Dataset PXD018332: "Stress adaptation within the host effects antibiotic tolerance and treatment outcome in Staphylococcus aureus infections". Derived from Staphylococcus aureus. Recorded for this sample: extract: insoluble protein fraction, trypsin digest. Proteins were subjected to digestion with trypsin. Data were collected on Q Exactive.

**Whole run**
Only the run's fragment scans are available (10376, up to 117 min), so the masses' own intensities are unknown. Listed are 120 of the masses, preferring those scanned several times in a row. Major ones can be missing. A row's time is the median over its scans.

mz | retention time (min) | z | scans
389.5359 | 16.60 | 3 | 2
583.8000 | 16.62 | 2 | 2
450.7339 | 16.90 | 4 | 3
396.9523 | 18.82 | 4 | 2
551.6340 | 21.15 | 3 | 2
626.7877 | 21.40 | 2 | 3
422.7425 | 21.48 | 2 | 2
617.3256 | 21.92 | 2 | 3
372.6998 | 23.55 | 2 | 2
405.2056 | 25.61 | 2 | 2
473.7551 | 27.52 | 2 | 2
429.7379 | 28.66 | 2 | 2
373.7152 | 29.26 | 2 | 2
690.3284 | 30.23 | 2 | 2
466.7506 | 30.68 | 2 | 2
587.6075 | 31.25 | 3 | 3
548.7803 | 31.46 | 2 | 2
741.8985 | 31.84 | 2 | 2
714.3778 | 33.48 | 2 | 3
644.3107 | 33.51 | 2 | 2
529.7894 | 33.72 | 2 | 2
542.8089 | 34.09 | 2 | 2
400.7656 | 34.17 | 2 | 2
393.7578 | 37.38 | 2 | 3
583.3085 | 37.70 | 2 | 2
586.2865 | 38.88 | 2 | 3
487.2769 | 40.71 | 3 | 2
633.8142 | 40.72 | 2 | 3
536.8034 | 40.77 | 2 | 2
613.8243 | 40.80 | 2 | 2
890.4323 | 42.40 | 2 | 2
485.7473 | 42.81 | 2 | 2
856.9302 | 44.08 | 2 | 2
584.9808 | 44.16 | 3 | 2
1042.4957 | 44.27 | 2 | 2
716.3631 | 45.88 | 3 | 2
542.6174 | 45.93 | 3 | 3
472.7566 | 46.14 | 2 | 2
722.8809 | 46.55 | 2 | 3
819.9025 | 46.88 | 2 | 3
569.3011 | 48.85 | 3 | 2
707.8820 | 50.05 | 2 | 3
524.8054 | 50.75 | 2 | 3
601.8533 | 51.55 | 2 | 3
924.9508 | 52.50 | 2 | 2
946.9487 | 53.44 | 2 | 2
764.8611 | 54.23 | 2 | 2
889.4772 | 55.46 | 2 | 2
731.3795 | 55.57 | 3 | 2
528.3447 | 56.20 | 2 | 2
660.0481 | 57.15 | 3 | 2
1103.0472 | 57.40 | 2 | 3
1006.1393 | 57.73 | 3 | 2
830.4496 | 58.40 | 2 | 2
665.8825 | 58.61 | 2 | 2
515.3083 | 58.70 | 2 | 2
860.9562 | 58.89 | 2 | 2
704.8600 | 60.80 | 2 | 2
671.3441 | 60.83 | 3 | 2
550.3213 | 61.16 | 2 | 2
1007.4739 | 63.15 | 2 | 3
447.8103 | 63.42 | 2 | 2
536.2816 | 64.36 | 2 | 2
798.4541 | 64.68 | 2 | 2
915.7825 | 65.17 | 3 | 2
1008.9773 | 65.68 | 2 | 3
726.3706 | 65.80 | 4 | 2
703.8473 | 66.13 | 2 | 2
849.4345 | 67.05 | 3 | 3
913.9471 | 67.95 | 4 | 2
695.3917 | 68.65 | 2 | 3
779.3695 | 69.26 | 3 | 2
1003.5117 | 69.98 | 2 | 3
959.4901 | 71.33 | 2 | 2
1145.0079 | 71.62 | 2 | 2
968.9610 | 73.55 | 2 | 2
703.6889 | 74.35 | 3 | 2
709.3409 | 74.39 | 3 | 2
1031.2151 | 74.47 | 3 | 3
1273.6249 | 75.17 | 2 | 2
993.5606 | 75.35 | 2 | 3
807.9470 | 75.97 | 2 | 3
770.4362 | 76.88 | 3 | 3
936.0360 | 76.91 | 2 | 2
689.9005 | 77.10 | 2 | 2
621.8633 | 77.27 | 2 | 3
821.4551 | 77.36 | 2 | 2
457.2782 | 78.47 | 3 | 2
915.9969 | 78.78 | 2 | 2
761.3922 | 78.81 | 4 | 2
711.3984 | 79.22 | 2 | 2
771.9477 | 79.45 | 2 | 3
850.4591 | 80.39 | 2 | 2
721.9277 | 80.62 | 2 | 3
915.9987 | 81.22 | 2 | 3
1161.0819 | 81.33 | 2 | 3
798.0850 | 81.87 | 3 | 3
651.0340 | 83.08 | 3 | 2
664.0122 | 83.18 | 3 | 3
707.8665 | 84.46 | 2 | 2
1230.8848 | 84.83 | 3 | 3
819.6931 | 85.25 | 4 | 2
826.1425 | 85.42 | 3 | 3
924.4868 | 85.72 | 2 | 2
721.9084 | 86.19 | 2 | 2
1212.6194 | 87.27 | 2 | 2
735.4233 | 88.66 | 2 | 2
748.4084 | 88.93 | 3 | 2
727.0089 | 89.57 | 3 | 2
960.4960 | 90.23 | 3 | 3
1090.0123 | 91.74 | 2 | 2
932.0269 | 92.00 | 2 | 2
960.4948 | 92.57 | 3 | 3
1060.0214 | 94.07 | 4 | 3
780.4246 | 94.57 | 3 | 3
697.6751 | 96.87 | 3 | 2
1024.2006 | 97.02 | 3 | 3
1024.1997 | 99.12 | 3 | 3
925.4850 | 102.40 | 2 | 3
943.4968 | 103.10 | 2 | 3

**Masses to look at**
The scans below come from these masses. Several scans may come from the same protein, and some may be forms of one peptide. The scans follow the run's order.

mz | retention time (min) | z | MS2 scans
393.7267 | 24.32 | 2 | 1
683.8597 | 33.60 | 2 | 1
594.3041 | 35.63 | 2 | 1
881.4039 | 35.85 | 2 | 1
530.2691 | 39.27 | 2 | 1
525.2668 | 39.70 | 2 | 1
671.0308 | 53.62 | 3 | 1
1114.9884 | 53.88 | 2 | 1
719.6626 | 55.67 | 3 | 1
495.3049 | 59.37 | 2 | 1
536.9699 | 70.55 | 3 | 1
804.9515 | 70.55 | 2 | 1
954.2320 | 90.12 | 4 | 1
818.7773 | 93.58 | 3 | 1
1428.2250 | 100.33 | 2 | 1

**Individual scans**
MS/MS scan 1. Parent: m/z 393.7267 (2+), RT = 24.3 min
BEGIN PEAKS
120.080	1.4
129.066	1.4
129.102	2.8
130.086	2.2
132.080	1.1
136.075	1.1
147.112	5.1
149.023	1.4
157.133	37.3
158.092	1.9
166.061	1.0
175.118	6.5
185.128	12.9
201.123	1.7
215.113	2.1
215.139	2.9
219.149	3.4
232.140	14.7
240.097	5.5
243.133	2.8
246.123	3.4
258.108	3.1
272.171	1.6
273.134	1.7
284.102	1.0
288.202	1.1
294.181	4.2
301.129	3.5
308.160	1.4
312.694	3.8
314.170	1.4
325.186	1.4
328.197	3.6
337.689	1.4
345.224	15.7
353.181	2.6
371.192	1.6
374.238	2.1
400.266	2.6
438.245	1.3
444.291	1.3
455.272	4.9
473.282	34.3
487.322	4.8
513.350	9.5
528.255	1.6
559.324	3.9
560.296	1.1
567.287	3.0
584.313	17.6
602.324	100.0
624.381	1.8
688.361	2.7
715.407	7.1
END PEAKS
Potential peptides: {"ALEQLGR": "85%", "ALEQIGR": "10%"}
Peak labels (first sequence):
- a2, 157.133
- y1-NH3, 158.092
- y1, 175.118
- b2, 185.128
- y2-NH3, 215.113
- internal-LE-CO, 215.139
- y2, 232.140
- internal-EQ-H2O, 240.097
- internal-LE, 243.133
- internal-EQ, 258.108
- b3, 314.170
- y3-NH3, 328.197
- y3, 345.224
- internal-LEQ-H2O, 353.181
- internal-LEQ, 371.192
- y4-H2O, 455.272
- y4, 473.282
- y5-H2O, 584.313
- y5, 602.324
- y6, 715.407

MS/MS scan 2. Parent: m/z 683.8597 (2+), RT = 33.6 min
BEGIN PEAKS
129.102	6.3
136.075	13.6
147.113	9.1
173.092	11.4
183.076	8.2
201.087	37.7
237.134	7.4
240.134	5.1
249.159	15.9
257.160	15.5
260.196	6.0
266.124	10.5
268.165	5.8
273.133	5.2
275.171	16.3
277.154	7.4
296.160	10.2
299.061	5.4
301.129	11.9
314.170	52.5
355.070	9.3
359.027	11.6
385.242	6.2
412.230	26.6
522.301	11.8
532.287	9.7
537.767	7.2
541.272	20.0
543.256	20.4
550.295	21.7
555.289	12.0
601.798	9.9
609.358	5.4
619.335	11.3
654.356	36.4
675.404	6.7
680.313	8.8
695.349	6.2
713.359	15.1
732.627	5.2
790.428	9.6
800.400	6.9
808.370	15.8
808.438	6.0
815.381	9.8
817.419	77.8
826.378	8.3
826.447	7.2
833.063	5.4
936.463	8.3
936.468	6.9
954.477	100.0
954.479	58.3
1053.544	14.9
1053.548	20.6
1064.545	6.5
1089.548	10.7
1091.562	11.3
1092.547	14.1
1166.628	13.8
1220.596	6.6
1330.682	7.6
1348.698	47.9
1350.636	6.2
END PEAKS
Potential peptides: {"EALVHYLEHQK": "99%"}
Peak labels:
- y1-H2O, 129.102
- imm(Y), 136.075
- y1, 147.113
- a2, 173.092
- b2-H2O, 183.076
- b2, 201.087
- internal-VH, 237.134
- internal-YL-CO, 249.159
- y2-H2O, 257.160
- internal-HQ, 266.124
- internal-HY-CO, 273.133
- y2, 275.171
- internal-YL, 277.154
- b3-H2O, 296.160
- internal-HY, 301.129
- b3, 314.170
- y3, 412.230
- a5, 522.301
- b5-H2O, 532.287
- b9-H2O++, 537.767
- y4, 541.272
- internal-HYLE, 543.256
- b5, 550.295
- b10-H2O++, 601.798
- y10++, 619.335
- y5, 654.356
- b6-H2O, 695.349
- b6, 713.359
- y6-NH3, 800.400
- b7-H2O, 808.438
- y6, 817.419
- b7, 826.447
- y7-H2O, 936.468
- y7, 954.479
- y8, 1053.548
- a9, 1064.545
- b9, 1092.547
- y9, 1166.628
- b10, 1220.596

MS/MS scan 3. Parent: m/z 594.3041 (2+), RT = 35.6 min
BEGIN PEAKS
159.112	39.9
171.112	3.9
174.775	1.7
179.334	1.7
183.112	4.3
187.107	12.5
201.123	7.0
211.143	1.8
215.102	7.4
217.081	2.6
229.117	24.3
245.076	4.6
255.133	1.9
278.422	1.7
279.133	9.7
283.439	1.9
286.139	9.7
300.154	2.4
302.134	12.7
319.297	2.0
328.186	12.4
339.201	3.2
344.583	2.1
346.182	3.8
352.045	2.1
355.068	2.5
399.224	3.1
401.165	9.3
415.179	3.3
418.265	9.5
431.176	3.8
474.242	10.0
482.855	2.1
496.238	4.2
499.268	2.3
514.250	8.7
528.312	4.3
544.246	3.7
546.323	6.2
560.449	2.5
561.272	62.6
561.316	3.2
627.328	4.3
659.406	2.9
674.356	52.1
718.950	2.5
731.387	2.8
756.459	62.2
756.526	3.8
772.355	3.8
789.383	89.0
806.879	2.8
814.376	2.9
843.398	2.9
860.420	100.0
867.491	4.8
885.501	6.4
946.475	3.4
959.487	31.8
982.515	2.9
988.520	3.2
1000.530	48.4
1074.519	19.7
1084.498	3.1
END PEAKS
Potential peptides: {"LDVADISQNGR": "99%"}
Peak labels:
- internal-VA, 171.112
- a2, 201.123
- internal-DV, 215.102
- b2, 229.117
- internal-DVA, 286.139
- internal-ADI, 300.154
- b3, 328.186
- y3, 346.182
- b4, 399.224
- internal-DVAD, 401.165
- y4, 474.242
- b5-H2O, 496.238
- b5, 514.250
- y5-NH3, 544.246
- y5, 561.272
- b6, 627.328
- y6, 674.356
- y7-NH3, 772.355
- y7, 789.383
- y8-NH3, 843.398
- y8, 860.420
- y9, 959.487
- y10, 1074.519
Further peaks fit a co-eluting peptide: SVDEPLQTGIK, 2+, precursor 593.82. Ions: b2 187.107, b3 302.134, y4 418.265, b4 431.176, y5 546.323, y6 659.406, y7 756.459, y8 885.501, y9 1000.530

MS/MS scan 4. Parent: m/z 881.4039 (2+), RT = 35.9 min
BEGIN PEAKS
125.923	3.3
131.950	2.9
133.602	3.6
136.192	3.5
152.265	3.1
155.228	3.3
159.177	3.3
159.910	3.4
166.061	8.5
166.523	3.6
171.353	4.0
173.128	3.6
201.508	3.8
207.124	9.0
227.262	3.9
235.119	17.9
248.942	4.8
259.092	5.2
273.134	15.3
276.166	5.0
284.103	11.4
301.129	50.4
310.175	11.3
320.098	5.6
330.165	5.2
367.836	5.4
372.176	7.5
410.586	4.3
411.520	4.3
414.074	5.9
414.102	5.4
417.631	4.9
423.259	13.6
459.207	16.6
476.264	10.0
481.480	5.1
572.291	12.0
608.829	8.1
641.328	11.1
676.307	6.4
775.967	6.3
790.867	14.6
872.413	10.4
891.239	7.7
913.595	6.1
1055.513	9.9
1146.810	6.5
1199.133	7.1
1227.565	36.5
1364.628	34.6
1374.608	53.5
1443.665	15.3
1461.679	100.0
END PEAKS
Potential peptides: {"YHPHGDSSIYEAMVR": "90%"}
Peak labels:
- internal-HP-CO, 207.124
- internal-HP, 235.119
- a2, 273.134
- b2, 301.129
- internal-HPH, 372.176
- y4, 476.264
- y14-H2O++, 790.867
- y9, 1055.513
- y11, 1227.565
- y12, 1364.628
- y13-H2O, 1443.665
- y13, 1461.679

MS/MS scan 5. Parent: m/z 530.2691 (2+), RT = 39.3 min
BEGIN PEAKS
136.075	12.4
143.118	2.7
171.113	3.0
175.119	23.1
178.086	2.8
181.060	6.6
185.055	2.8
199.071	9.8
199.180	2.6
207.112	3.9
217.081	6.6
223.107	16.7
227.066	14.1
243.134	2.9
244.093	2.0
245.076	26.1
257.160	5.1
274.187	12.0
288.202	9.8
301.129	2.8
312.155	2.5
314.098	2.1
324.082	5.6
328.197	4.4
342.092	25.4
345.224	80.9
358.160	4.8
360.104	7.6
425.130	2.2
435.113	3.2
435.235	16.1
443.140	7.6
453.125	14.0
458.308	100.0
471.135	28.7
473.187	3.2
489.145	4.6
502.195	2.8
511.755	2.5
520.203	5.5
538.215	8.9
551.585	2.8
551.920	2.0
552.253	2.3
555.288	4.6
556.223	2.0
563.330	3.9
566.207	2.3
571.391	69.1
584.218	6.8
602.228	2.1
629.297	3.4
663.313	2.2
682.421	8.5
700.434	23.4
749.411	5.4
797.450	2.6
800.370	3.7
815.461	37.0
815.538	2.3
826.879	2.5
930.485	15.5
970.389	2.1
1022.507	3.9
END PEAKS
Potential peptides: {"EDDELIAVR": "99%"}
Peak labels:
- internal-AV-CO, 143.118
- internal-AV, 171.113
- y1, 175.119
- a2, 217.081
- b2-H2O, 227.066
- internal-EL, 243.134
- b2, 245.076
- y2-NH3, 257.160
- y2, 274.187
- y3-NH3, 328.197
- b3-H2O, 342.092
- y3, 345.224
- internal-DEL, 358.160
- b3, 360.104
- y4, 458.308
- b4-H2O, 471.135
- internal-DDEL, 473.187
- b4, 489.145
- y5, 571.391
- b5-H2O, 584.218
- b5, 602.228
- y6-H2O, 682.421
- y6, 700.434
- y7-H2O, 797.450
- y7, 815.461
- y8, 930.485

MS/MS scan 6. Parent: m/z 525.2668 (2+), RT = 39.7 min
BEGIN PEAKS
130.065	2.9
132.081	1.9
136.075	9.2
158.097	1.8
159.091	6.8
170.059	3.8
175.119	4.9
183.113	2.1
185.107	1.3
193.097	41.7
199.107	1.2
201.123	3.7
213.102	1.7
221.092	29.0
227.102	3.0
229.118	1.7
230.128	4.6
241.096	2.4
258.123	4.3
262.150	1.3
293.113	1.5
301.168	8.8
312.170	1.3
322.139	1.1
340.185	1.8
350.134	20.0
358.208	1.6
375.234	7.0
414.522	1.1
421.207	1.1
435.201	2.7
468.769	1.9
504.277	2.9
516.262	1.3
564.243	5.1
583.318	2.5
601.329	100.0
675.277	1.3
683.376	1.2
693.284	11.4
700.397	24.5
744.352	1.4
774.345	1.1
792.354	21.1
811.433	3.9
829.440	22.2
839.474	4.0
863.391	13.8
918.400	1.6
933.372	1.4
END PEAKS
Potential peptides: {"GYEVPELSR": "99%"}
Peak labels:
- imm(Y), 136.075
- y1, 175.119
- internal-LS-H2O, 183.113
- a2, 193.097
- internal-PE-CO, 199.107
- internal-LS, 201.123
- b2, 221.092
- internal-PE, 227.102
- internal-EV, 229.118
- y2, 262.150
- internal-YE, 293.113
- y5++, 301.168
- a3, 322.139
- internal-PEL, 340.185
- b3, 350.134
- y3-NH3, 358.208
- y3, 375.234
- y4, 504.277
- precursor-H2O++, 516.262
- y5-H2O, 583.318
- y5, 601.329
- y6-NH3, 683.376
- y6, 700.397
- y7-H2O, 811.433
- y7, 829.440
Further peaks fit a co-eluting peptide: WAVEEMER, 2+, precursor 525.24. Ions: b2 258.123, y3 435.201, y4 564.243, y5 693.284, y6 792.354, y7 863.391

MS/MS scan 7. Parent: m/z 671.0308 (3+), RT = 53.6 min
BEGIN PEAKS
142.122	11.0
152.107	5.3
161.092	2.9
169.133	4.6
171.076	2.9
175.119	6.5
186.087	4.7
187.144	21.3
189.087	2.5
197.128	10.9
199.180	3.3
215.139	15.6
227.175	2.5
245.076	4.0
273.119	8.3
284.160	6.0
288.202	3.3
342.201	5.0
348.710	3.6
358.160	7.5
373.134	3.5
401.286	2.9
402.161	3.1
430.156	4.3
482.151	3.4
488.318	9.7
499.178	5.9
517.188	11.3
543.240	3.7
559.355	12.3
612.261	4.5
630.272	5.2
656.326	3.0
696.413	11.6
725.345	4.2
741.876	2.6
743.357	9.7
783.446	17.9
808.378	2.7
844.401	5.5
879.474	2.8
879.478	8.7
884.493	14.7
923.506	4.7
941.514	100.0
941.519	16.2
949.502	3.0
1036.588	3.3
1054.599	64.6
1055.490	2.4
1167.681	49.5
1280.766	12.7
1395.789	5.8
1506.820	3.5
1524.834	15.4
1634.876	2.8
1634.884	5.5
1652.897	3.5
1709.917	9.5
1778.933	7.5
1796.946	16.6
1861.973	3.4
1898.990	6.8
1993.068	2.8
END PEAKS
Potential peptides: {"LTSGQEDILIGTSHASLIR": "99%"}
Peak labels:
- internal-TS-CO, 161.092
- internal-TS-H2O, 171.076
- y1, 175.119
- internal-GQ, 186.087
- a2, 187.144
- internal-TS, 189.087
- b2-H2O, 197.128
- internal-IL-CO, 199.180
- b2, 215.139
- internal-IL, 227.175
- internal-ED, 245.076
- internal-SGQ, 273.119
- b3-H2O, 284.160
- y2, 288.202
- internal-DIL, 342.201
- y6++, 348.710
- internal-EDI, 358.160
- internal-QED, 373.134
- y3, 401.286
- internal-SGQE, 402.161
- internal-GQED, 430.156
- y4, 488.318
- y5, 559.355
- y6, 696.413
- y7, 783.446
- b8, 844.401
- y8, 884.493
- y9-H2O, 923.506
- y9, 941.514
- y18++, 949.502
- y10-H2O, 1036.588
- y10, 1054.599
- y11, 1167.681
- y12, 1280.766
- y13, 1395.789
- y14-H2O, 1506.820
- y14, 1524.834
- y15-H2O, 1634.884
- y15, 1652.897
- y16, 1709.917
- y17-H2O, 1778.933
- y17, 1796.946

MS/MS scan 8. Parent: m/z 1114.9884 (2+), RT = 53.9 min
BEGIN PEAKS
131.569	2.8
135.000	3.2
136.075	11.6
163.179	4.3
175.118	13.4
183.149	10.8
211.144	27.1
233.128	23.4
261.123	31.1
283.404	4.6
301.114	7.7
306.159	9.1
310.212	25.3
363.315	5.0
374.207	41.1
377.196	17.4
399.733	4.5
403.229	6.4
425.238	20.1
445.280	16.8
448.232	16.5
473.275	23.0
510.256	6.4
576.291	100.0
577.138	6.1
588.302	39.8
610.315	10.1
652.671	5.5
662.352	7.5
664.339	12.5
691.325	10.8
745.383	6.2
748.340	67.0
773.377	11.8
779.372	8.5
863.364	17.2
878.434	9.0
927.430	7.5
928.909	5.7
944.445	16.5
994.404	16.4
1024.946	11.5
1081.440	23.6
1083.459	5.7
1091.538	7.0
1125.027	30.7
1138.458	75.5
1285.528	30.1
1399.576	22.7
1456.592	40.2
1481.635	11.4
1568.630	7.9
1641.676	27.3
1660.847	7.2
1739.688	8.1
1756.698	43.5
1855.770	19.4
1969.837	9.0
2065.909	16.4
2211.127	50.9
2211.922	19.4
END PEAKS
Potential peptides: {"YPLVDGQGNFGSMDGDGAAAMR": "99%"}
Peak labels:
- imm(Y), 136.075
- y1, 175.118
- internal-PL-CO, 183.149
- internal-PL, 211.144
- a2, 233.128
- b2, 261.123
- internal-DGQ, 301.114
- y2, 306.159
- internal-PLV, 310.212
- b3, 374.207
- y3, 377.196
- internal-PLVD, 425.238
- a4, 445.280
- y4, 448.232
- b4, 473.275
- y6, 576.291
- b5, 588.302
- internal-PLVDGQ, 610.315
- y7, 691.325
- a7, 745.383
- y8, 748.340
- b7, 773.377
- y9, 863.364
- b9, 944.445
- y10, 994.404
- y21-NH3++, 1024.946
- y11, 1081.440
- y12, 1138.458
- y13, 1285.528
- y14, 1399.576
- y15, 1456.592
- b14, 1481.635
- y17, 1641.676
- y18, 1756.698
- y19, 1855.770
- y21, 2065.909

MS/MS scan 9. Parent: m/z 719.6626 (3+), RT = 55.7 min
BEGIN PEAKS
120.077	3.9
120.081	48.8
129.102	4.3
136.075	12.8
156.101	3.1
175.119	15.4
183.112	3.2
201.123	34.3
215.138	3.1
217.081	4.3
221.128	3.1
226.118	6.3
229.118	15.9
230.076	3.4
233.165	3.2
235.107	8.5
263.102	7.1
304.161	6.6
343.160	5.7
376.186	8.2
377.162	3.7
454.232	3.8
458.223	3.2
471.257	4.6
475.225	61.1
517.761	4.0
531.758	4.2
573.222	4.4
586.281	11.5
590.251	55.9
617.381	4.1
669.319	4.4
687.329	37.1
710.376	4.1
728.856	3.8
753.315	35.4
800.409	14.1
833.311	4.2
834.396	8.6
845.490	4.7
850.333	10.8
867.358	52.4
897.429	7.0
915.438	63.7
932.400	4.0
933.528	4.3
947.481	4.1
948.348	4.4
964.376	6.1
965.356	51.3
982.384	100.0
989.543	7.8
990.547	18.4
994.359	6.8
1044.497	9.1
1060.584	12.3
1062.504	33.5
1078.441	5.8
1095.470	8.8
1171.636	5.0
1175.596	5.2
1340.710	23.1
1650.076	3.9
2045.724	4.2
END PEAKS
Potential peptides: {"DINKDTIDFIDNYDGNER": "99%"}
Peak labels:
- imm(F), 120.081
- imm(Y), 136.075
- y1, 175.119
- a2, 201.123
- internal-TI, 215.138
- internal-DT, 217.081
- b2, 229.118
- internal-DN, 230.076
- internal-DF-CO, 235.107
- internal-DF, 263.102
- y2, 304.161
- b3, 343.160
- internal-IDF, 376.186
- y6++, 377.162
- b4-NH3, 454.232
- b8++, 458.223
- b4, 471.257
- y4, 475.225
- b9++, 531.758
- y5-NH3, 573.222
- b5, 586.281
- y5, 590.251
- b6-H2O, 669.319
- b6, 687.329
- y6, 753.315
- b7, 800.409
- y7-NH3, 850.333
- y7, 867.358
- b8-H2O, 897.429
- b8, 915.438
- y8-H2O, 964.376
- y8-NH3, 965.356
- y8, 982.384
- b9-H2O, 1044.497
- b9, 1062.504
- y9-NH3, 1078.441
- y9, 1095.470
- b10, 1175.596

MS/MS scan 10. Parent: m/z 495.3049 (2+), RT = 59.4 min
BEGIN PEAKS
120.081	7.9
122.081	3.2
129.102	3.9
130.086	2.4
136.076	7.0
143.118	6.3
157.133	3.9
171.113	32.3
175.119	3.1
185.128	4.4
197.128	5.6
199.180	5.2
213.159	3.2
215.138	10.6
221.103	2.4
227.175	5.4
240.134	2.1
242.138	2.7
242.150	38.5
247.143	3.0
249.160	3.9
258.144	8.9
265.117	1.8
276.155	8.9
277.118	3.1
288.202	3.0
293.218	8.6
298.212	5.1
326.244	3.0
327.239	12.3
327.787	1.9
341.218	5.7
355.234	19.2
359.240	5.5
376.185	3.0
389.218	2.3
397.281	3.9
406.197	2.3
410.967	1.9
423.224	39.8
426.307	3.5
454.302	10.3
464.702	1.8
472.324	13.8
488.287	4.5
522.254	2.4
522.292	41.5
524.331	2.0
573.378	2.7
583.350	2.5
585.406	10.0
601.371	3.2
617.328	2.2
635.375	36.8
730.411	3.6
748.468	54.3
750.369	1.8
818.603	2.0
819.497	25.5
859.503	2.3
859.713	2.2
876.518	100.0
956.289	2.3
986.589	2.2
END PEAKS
Potential peptides: {"IGALIVFEK": "99%"}
Peak labels:
- imm(F), 120.081
- y1-H2O, 129.102
- y1-NH3, 130.086
- a2, 143.118
- internal-AL-CO, 157.133
- b2, 171.113
- internal-AL, 185.128
- internal-LI-CO, 199.180
- internal-IV, 213.159
- internal-LI, 227.175
- b3, 242.150
- internal-VF, 247.143
- y2-H2O, 258.144
- y2, 276.155
- internal-FE, 277.118
- internal-ALI, 298.212
- internal-LIV, 326.244
- a4, 327.239
- b4, 355.234
- internal-VFE, 376.185
- internal-ALIV, 397.281
- y3-NH3, 406.197
- y3, 423.224
- y4, 522.292
- y5, 635.375
- y7, 819.497
- y8, 876.518

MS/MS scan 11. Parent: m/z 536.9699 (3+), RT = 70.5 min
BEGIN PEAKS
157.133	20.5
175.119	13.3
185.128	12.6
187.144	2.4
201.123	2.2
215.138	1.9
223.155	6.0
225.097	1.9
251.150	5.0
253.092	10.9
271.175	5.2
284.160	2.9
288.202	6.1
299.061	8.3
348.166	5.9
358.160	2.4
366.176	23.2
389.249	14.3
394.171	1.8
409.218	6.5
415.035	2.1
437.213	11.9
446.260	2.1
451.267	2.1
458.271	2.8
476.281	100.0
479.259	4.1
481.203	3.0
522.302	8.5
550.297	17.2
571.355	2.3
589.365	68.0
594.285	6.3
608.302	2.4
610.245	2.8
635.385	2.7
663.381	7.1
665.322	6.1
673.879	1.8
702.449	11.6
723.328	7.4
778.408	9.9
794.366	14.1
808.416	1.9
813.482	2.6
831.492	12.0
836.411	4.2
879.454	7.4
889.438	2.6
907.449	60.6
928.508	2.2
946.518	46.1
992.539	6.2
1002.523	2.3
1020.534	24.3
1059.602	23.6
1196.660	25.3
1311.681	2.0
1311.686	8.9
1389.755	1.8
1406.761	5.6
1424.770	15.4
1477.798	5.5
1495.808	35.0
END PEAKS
Potential peptides: {"IALDHIDEIISTIR": "99%"}
Peak labels:
- a2, 157.133
- y1, 175.119
- b2, 185.128
- internal-TI-CO, 187.144
- internal-IS, 201.123
- internal-TI, 215.138
- internal-HI-CO, 223.155
- internal-DH-CO, 225.097
- internal-HI, 251.150
- internal-DH, 253.092
- y2-NH3, 271.175
- y2, 288.202
- internal-IDE, 358.160
- internal-LDH, 366.176
- y3, 389.249
- internal-ALDH, 437.213
- y4-H2O, 458.271
- y4, 476.281
- internal-LDHI, 479.259
- internal-DHID, 481.203
- a5, 522.302
- b5, 550.297
- y5-H2O, 571.355
- y5, 589.365
- a6, 635.385
- b6, 663.381
- y6, 702.449
- b7, 778.408
- y7-H2O, 813.482
- y7, 831.492
- a8, 879.454
- b8-H2O, 889.438
- b8, 907.449
- y8-H2O, 928.508
- y8, 946.518
- a9, 992.539
- b9-H2O, 1002.523
- b9, 1020.534
- y9, 1059.602
- y10, 1196.660
- y11, 1311.686
- y12-H2O, 1406.761
- y12, 1424.770
- y13-H2O, 1477.798
- y13, 1495.808

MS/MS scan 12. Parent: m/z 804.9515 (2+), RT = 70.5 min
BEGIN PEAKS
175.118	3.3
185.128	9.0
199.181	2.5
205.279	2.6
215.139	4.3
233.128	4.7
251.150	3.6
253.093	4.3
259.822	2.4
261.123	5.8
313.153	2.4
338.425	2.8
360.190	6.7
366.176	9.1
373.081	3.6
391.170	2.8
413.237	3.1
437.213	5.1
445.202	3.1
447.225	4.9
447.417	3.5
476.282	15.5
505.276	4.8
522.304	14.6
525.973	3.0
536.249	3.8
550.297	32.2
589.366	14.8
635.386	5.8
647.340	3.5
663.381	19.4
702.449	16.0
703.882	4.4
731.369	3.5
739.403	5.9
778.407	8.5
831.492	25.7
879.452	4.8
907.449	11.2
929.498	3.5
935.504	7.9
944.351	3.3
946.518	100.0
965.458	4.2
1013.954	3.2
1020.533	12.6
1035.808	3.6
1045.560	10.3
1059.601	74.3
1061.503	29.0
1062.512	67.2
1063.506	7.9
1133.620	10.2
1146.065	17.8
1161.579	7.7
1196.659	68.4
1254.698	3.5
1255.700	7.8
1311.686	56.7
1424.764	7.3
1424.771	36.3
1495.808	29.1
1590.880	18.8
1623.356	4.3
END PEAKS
Same neutral mass as scan 11, in a different charge state and at about the same time. Shared peaks include that scan's y6, y7, y8, y9, y10, y11, y12 and y13.
Potential peptides: {"IALDHIDEIISTIR": "99%"}
Peak labels:
- y1, 175.118
- b2, 185.128
- internal-TI, 215.139
- internal-HI, 251.150
- internal-DH, 253.093
- internal-LDH, 366.176
- b4, 413.237
- internal-ALDH, 437.213
- y4, 476.282
- a5, 522.304
- b5, 550.297
- y5, 589.366
- a6, 635.386
- y11-H2O++, 647.340
- b6, 663.381
- y6, 702.449
- y12-H2O++, 703.882
- y13-H2O++, 739.403
- b7, 778.407
- y7, 831.492
- a8, 879.452
- b8, 907.449
- y8-NH3, 929.498
- y8, 946.518
- b9, 1020.533
- y9, 1059.601
- b10, 1133.620
- y10, 1196.659
- y11, 1311.686
- y12, 1424.771
- y13, 1495.808

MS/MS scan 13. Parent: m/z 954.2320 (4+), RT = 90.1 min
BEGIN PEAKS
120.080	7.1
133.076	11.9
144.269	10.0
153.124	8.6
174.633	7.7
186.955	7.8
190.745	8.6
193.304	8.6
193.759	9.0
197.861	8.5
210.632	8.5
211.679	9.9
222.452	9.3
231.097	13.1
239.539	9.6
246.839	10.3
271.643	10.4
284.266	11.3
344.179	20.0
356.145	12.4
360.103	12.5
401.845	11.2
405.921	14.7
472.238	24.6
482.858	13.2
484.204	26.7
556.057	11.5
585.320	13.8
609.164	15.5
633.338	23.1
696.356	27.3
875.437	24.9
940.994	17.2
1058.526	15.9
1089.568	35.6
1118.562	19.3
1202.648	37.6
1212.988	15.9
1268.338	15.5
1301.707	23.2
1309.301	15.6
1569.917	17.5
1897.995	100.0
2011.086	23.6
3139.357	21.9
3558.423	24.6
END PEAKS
Potential peptides: {"TEIQLGGFENLEDEDLIPEEQIVITLSHNNYIK": "90%"}
Peak labels:
- imm(F), 120.080
- b2, 231.097
- b3, 344.179
- internal-PEE, 356.145
- internal-DED, 360.103
- b4, 472.238
- internal-PEEQ, 484.204
- b5, 585.320
- y16+++, 633.338
- internal-PEEQIV, 696.356
- y7, 875.437
- y16-NH3++, 940.994
- y9, 1089.568
- y10, 1202.648
- y11, 1301.707
- y16, 1897.995
- y17, 2011.086

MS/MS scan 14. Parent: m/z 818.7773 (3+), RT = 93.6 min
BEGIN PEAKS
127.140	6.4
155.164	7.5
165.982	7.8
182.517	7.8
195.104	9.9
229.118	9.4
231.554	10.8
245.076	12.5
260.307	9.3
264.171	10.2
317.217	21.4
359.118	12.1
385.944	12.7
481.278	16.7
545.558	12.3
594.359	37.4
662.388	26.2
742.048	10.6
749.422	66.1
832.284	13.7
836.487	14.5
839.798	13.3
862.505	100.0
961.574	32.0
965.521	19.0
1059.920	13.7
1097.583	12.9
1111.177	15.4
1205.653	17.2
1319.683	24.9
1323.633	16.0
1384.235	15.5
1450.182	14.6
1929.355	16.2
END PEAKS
Potential peptides: {"GIPVVNAIELENDEVISTMIAVK": "90%"}
Peak labels:
- internal-EV, 229.118
- internal-DE, 245.076
- y3, 317.217
- internal-END, 359.118
- internal-PVVNA, 481.278
- internal-PVVNAI, 594.359
- y6, 662.388
- y7, 749.422
- y8, 862.505
- y9, 961.574
- y11, 1205.653
- y12, 1319.683

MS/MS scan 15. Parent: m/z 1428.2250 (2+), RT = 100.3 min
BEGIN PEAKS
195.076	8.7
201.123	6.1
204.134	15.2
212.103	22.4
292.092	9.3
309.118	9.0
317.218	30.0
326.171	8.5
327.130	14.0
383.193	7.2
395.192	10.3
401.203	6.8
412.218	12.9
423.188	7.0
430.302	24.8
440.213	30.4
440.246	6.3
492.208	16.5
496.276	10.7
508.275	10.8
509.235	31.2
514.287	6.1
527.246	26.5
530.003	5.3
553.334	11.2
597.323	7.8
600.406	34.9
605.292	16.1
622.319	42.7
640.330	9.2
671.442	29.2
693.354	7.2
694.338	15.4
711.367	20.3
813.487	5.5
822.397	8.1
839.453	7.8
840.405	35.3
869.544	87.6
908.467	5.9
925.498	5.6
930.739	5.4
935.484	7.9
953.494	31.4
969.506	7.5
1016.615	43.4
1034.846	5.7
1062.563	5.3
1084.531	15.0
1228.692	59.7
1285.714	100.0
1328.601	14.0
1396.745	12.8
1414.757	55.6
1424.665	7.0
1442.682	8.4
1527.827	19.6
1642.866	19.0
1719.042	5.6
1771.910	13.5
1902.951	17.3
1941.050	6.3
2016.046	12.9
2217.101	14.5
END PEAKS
Potential peptides: {"NPDISIAELMEDIEGPDFPTAGLILGK": "99%"}
Peak labels:
- b2-NH3, 195.076
- internal-IS, 201.123
- y2, 204.134
- b2, 212.103
- b3-H2O, 309.118
- y3, 317.218
- internal-PDI, 326.171
- b3, 327.130
- internal-SIAE, 401.203
- a4, 412.218
- b4-NH3, 423.188
- y4, 430.302
- b4, 440.213
- b5-H2O, 509.235
- b5, 527.246
- internal-PTAGLI, 553.334
- internal-PDISIA, 597.323
- y6, 600.406
- b6-H2O, 622.319
- b6, 640.330
- y7, 671.442
- b7-H2O, 693.354
- b7-NH3, 694.338
- b7, 711.367
- b8-H2O, 822.397
- b8, 840.405
- y9, 869.544
- a9, 925.498
- b9-H2O, 935.484
- b9, 953.494
- y10, 1016.615
- b10, 1084.531
- y12, 1228.692
- y13, 1285.714
- b12, 1328.601
- y14-H2O, 1396.745
- y14, 1414.757
- b13-NH3, 1424.665
- y15, 1527.827
- y16, 1642.866
- y17, 1771.910
- y18, 1902.951
- y19, 2016.046

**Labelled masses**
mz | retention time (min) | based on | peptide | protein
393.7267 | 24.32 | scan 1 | ALEQLGR | cdaA
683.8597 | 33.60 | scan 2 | EALVHYLEHQK | gyrA
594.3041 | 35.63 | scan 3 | LDVADISQNGR | gyrA
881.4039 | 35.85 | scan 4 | YHPHGDSSIYEAMVR | gyrA
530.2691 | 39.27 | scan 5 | EDDELIAVR | gyrA
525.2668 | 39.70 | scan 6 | GYEVPELSR | gyrA
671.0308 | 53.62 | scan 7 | LTSGQEDILIGTSHASLIR | gyrA
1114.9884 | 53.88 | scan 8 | YPLVDGQGNFGSMDGDGAAAMR | gyrA
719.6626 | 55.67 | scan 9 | DINKDTIDFIDNYDGNER | gyrA
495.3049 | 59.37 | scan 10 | IGALIVFEK | cdaA
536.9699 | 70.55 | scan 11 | IALDHIDEIISTIR | gyrA
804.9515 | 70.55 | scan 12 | IALDHIDEIISTIR | gyrA
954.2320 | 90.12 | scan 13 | TEIQLGGFENLEDEDLIPEEQIVITLSHNNYIK | a variant or close relative of gyrA
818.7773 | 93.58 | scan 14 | GIPVVNAIELENDEVISTMIAVK | gyrA
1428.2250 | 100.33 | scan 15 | NPDISIAELMEDIEGPDFPTAGLILGK | gyrA

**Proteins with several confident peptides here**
- Scans 1 and 10: 2 peptides of Diadenylate cyclase (cdaA, A0A898CM21). These scans cover residues 92-98 and 133-141 of its 269 residues.
- Scans 2, 3, 4, 5, 6, 7, 8, 9, 11, 12, 13, 14 and 15: 12 peptides of DNA gyrase subunit A (gyrA, P20831) or of its close relatives.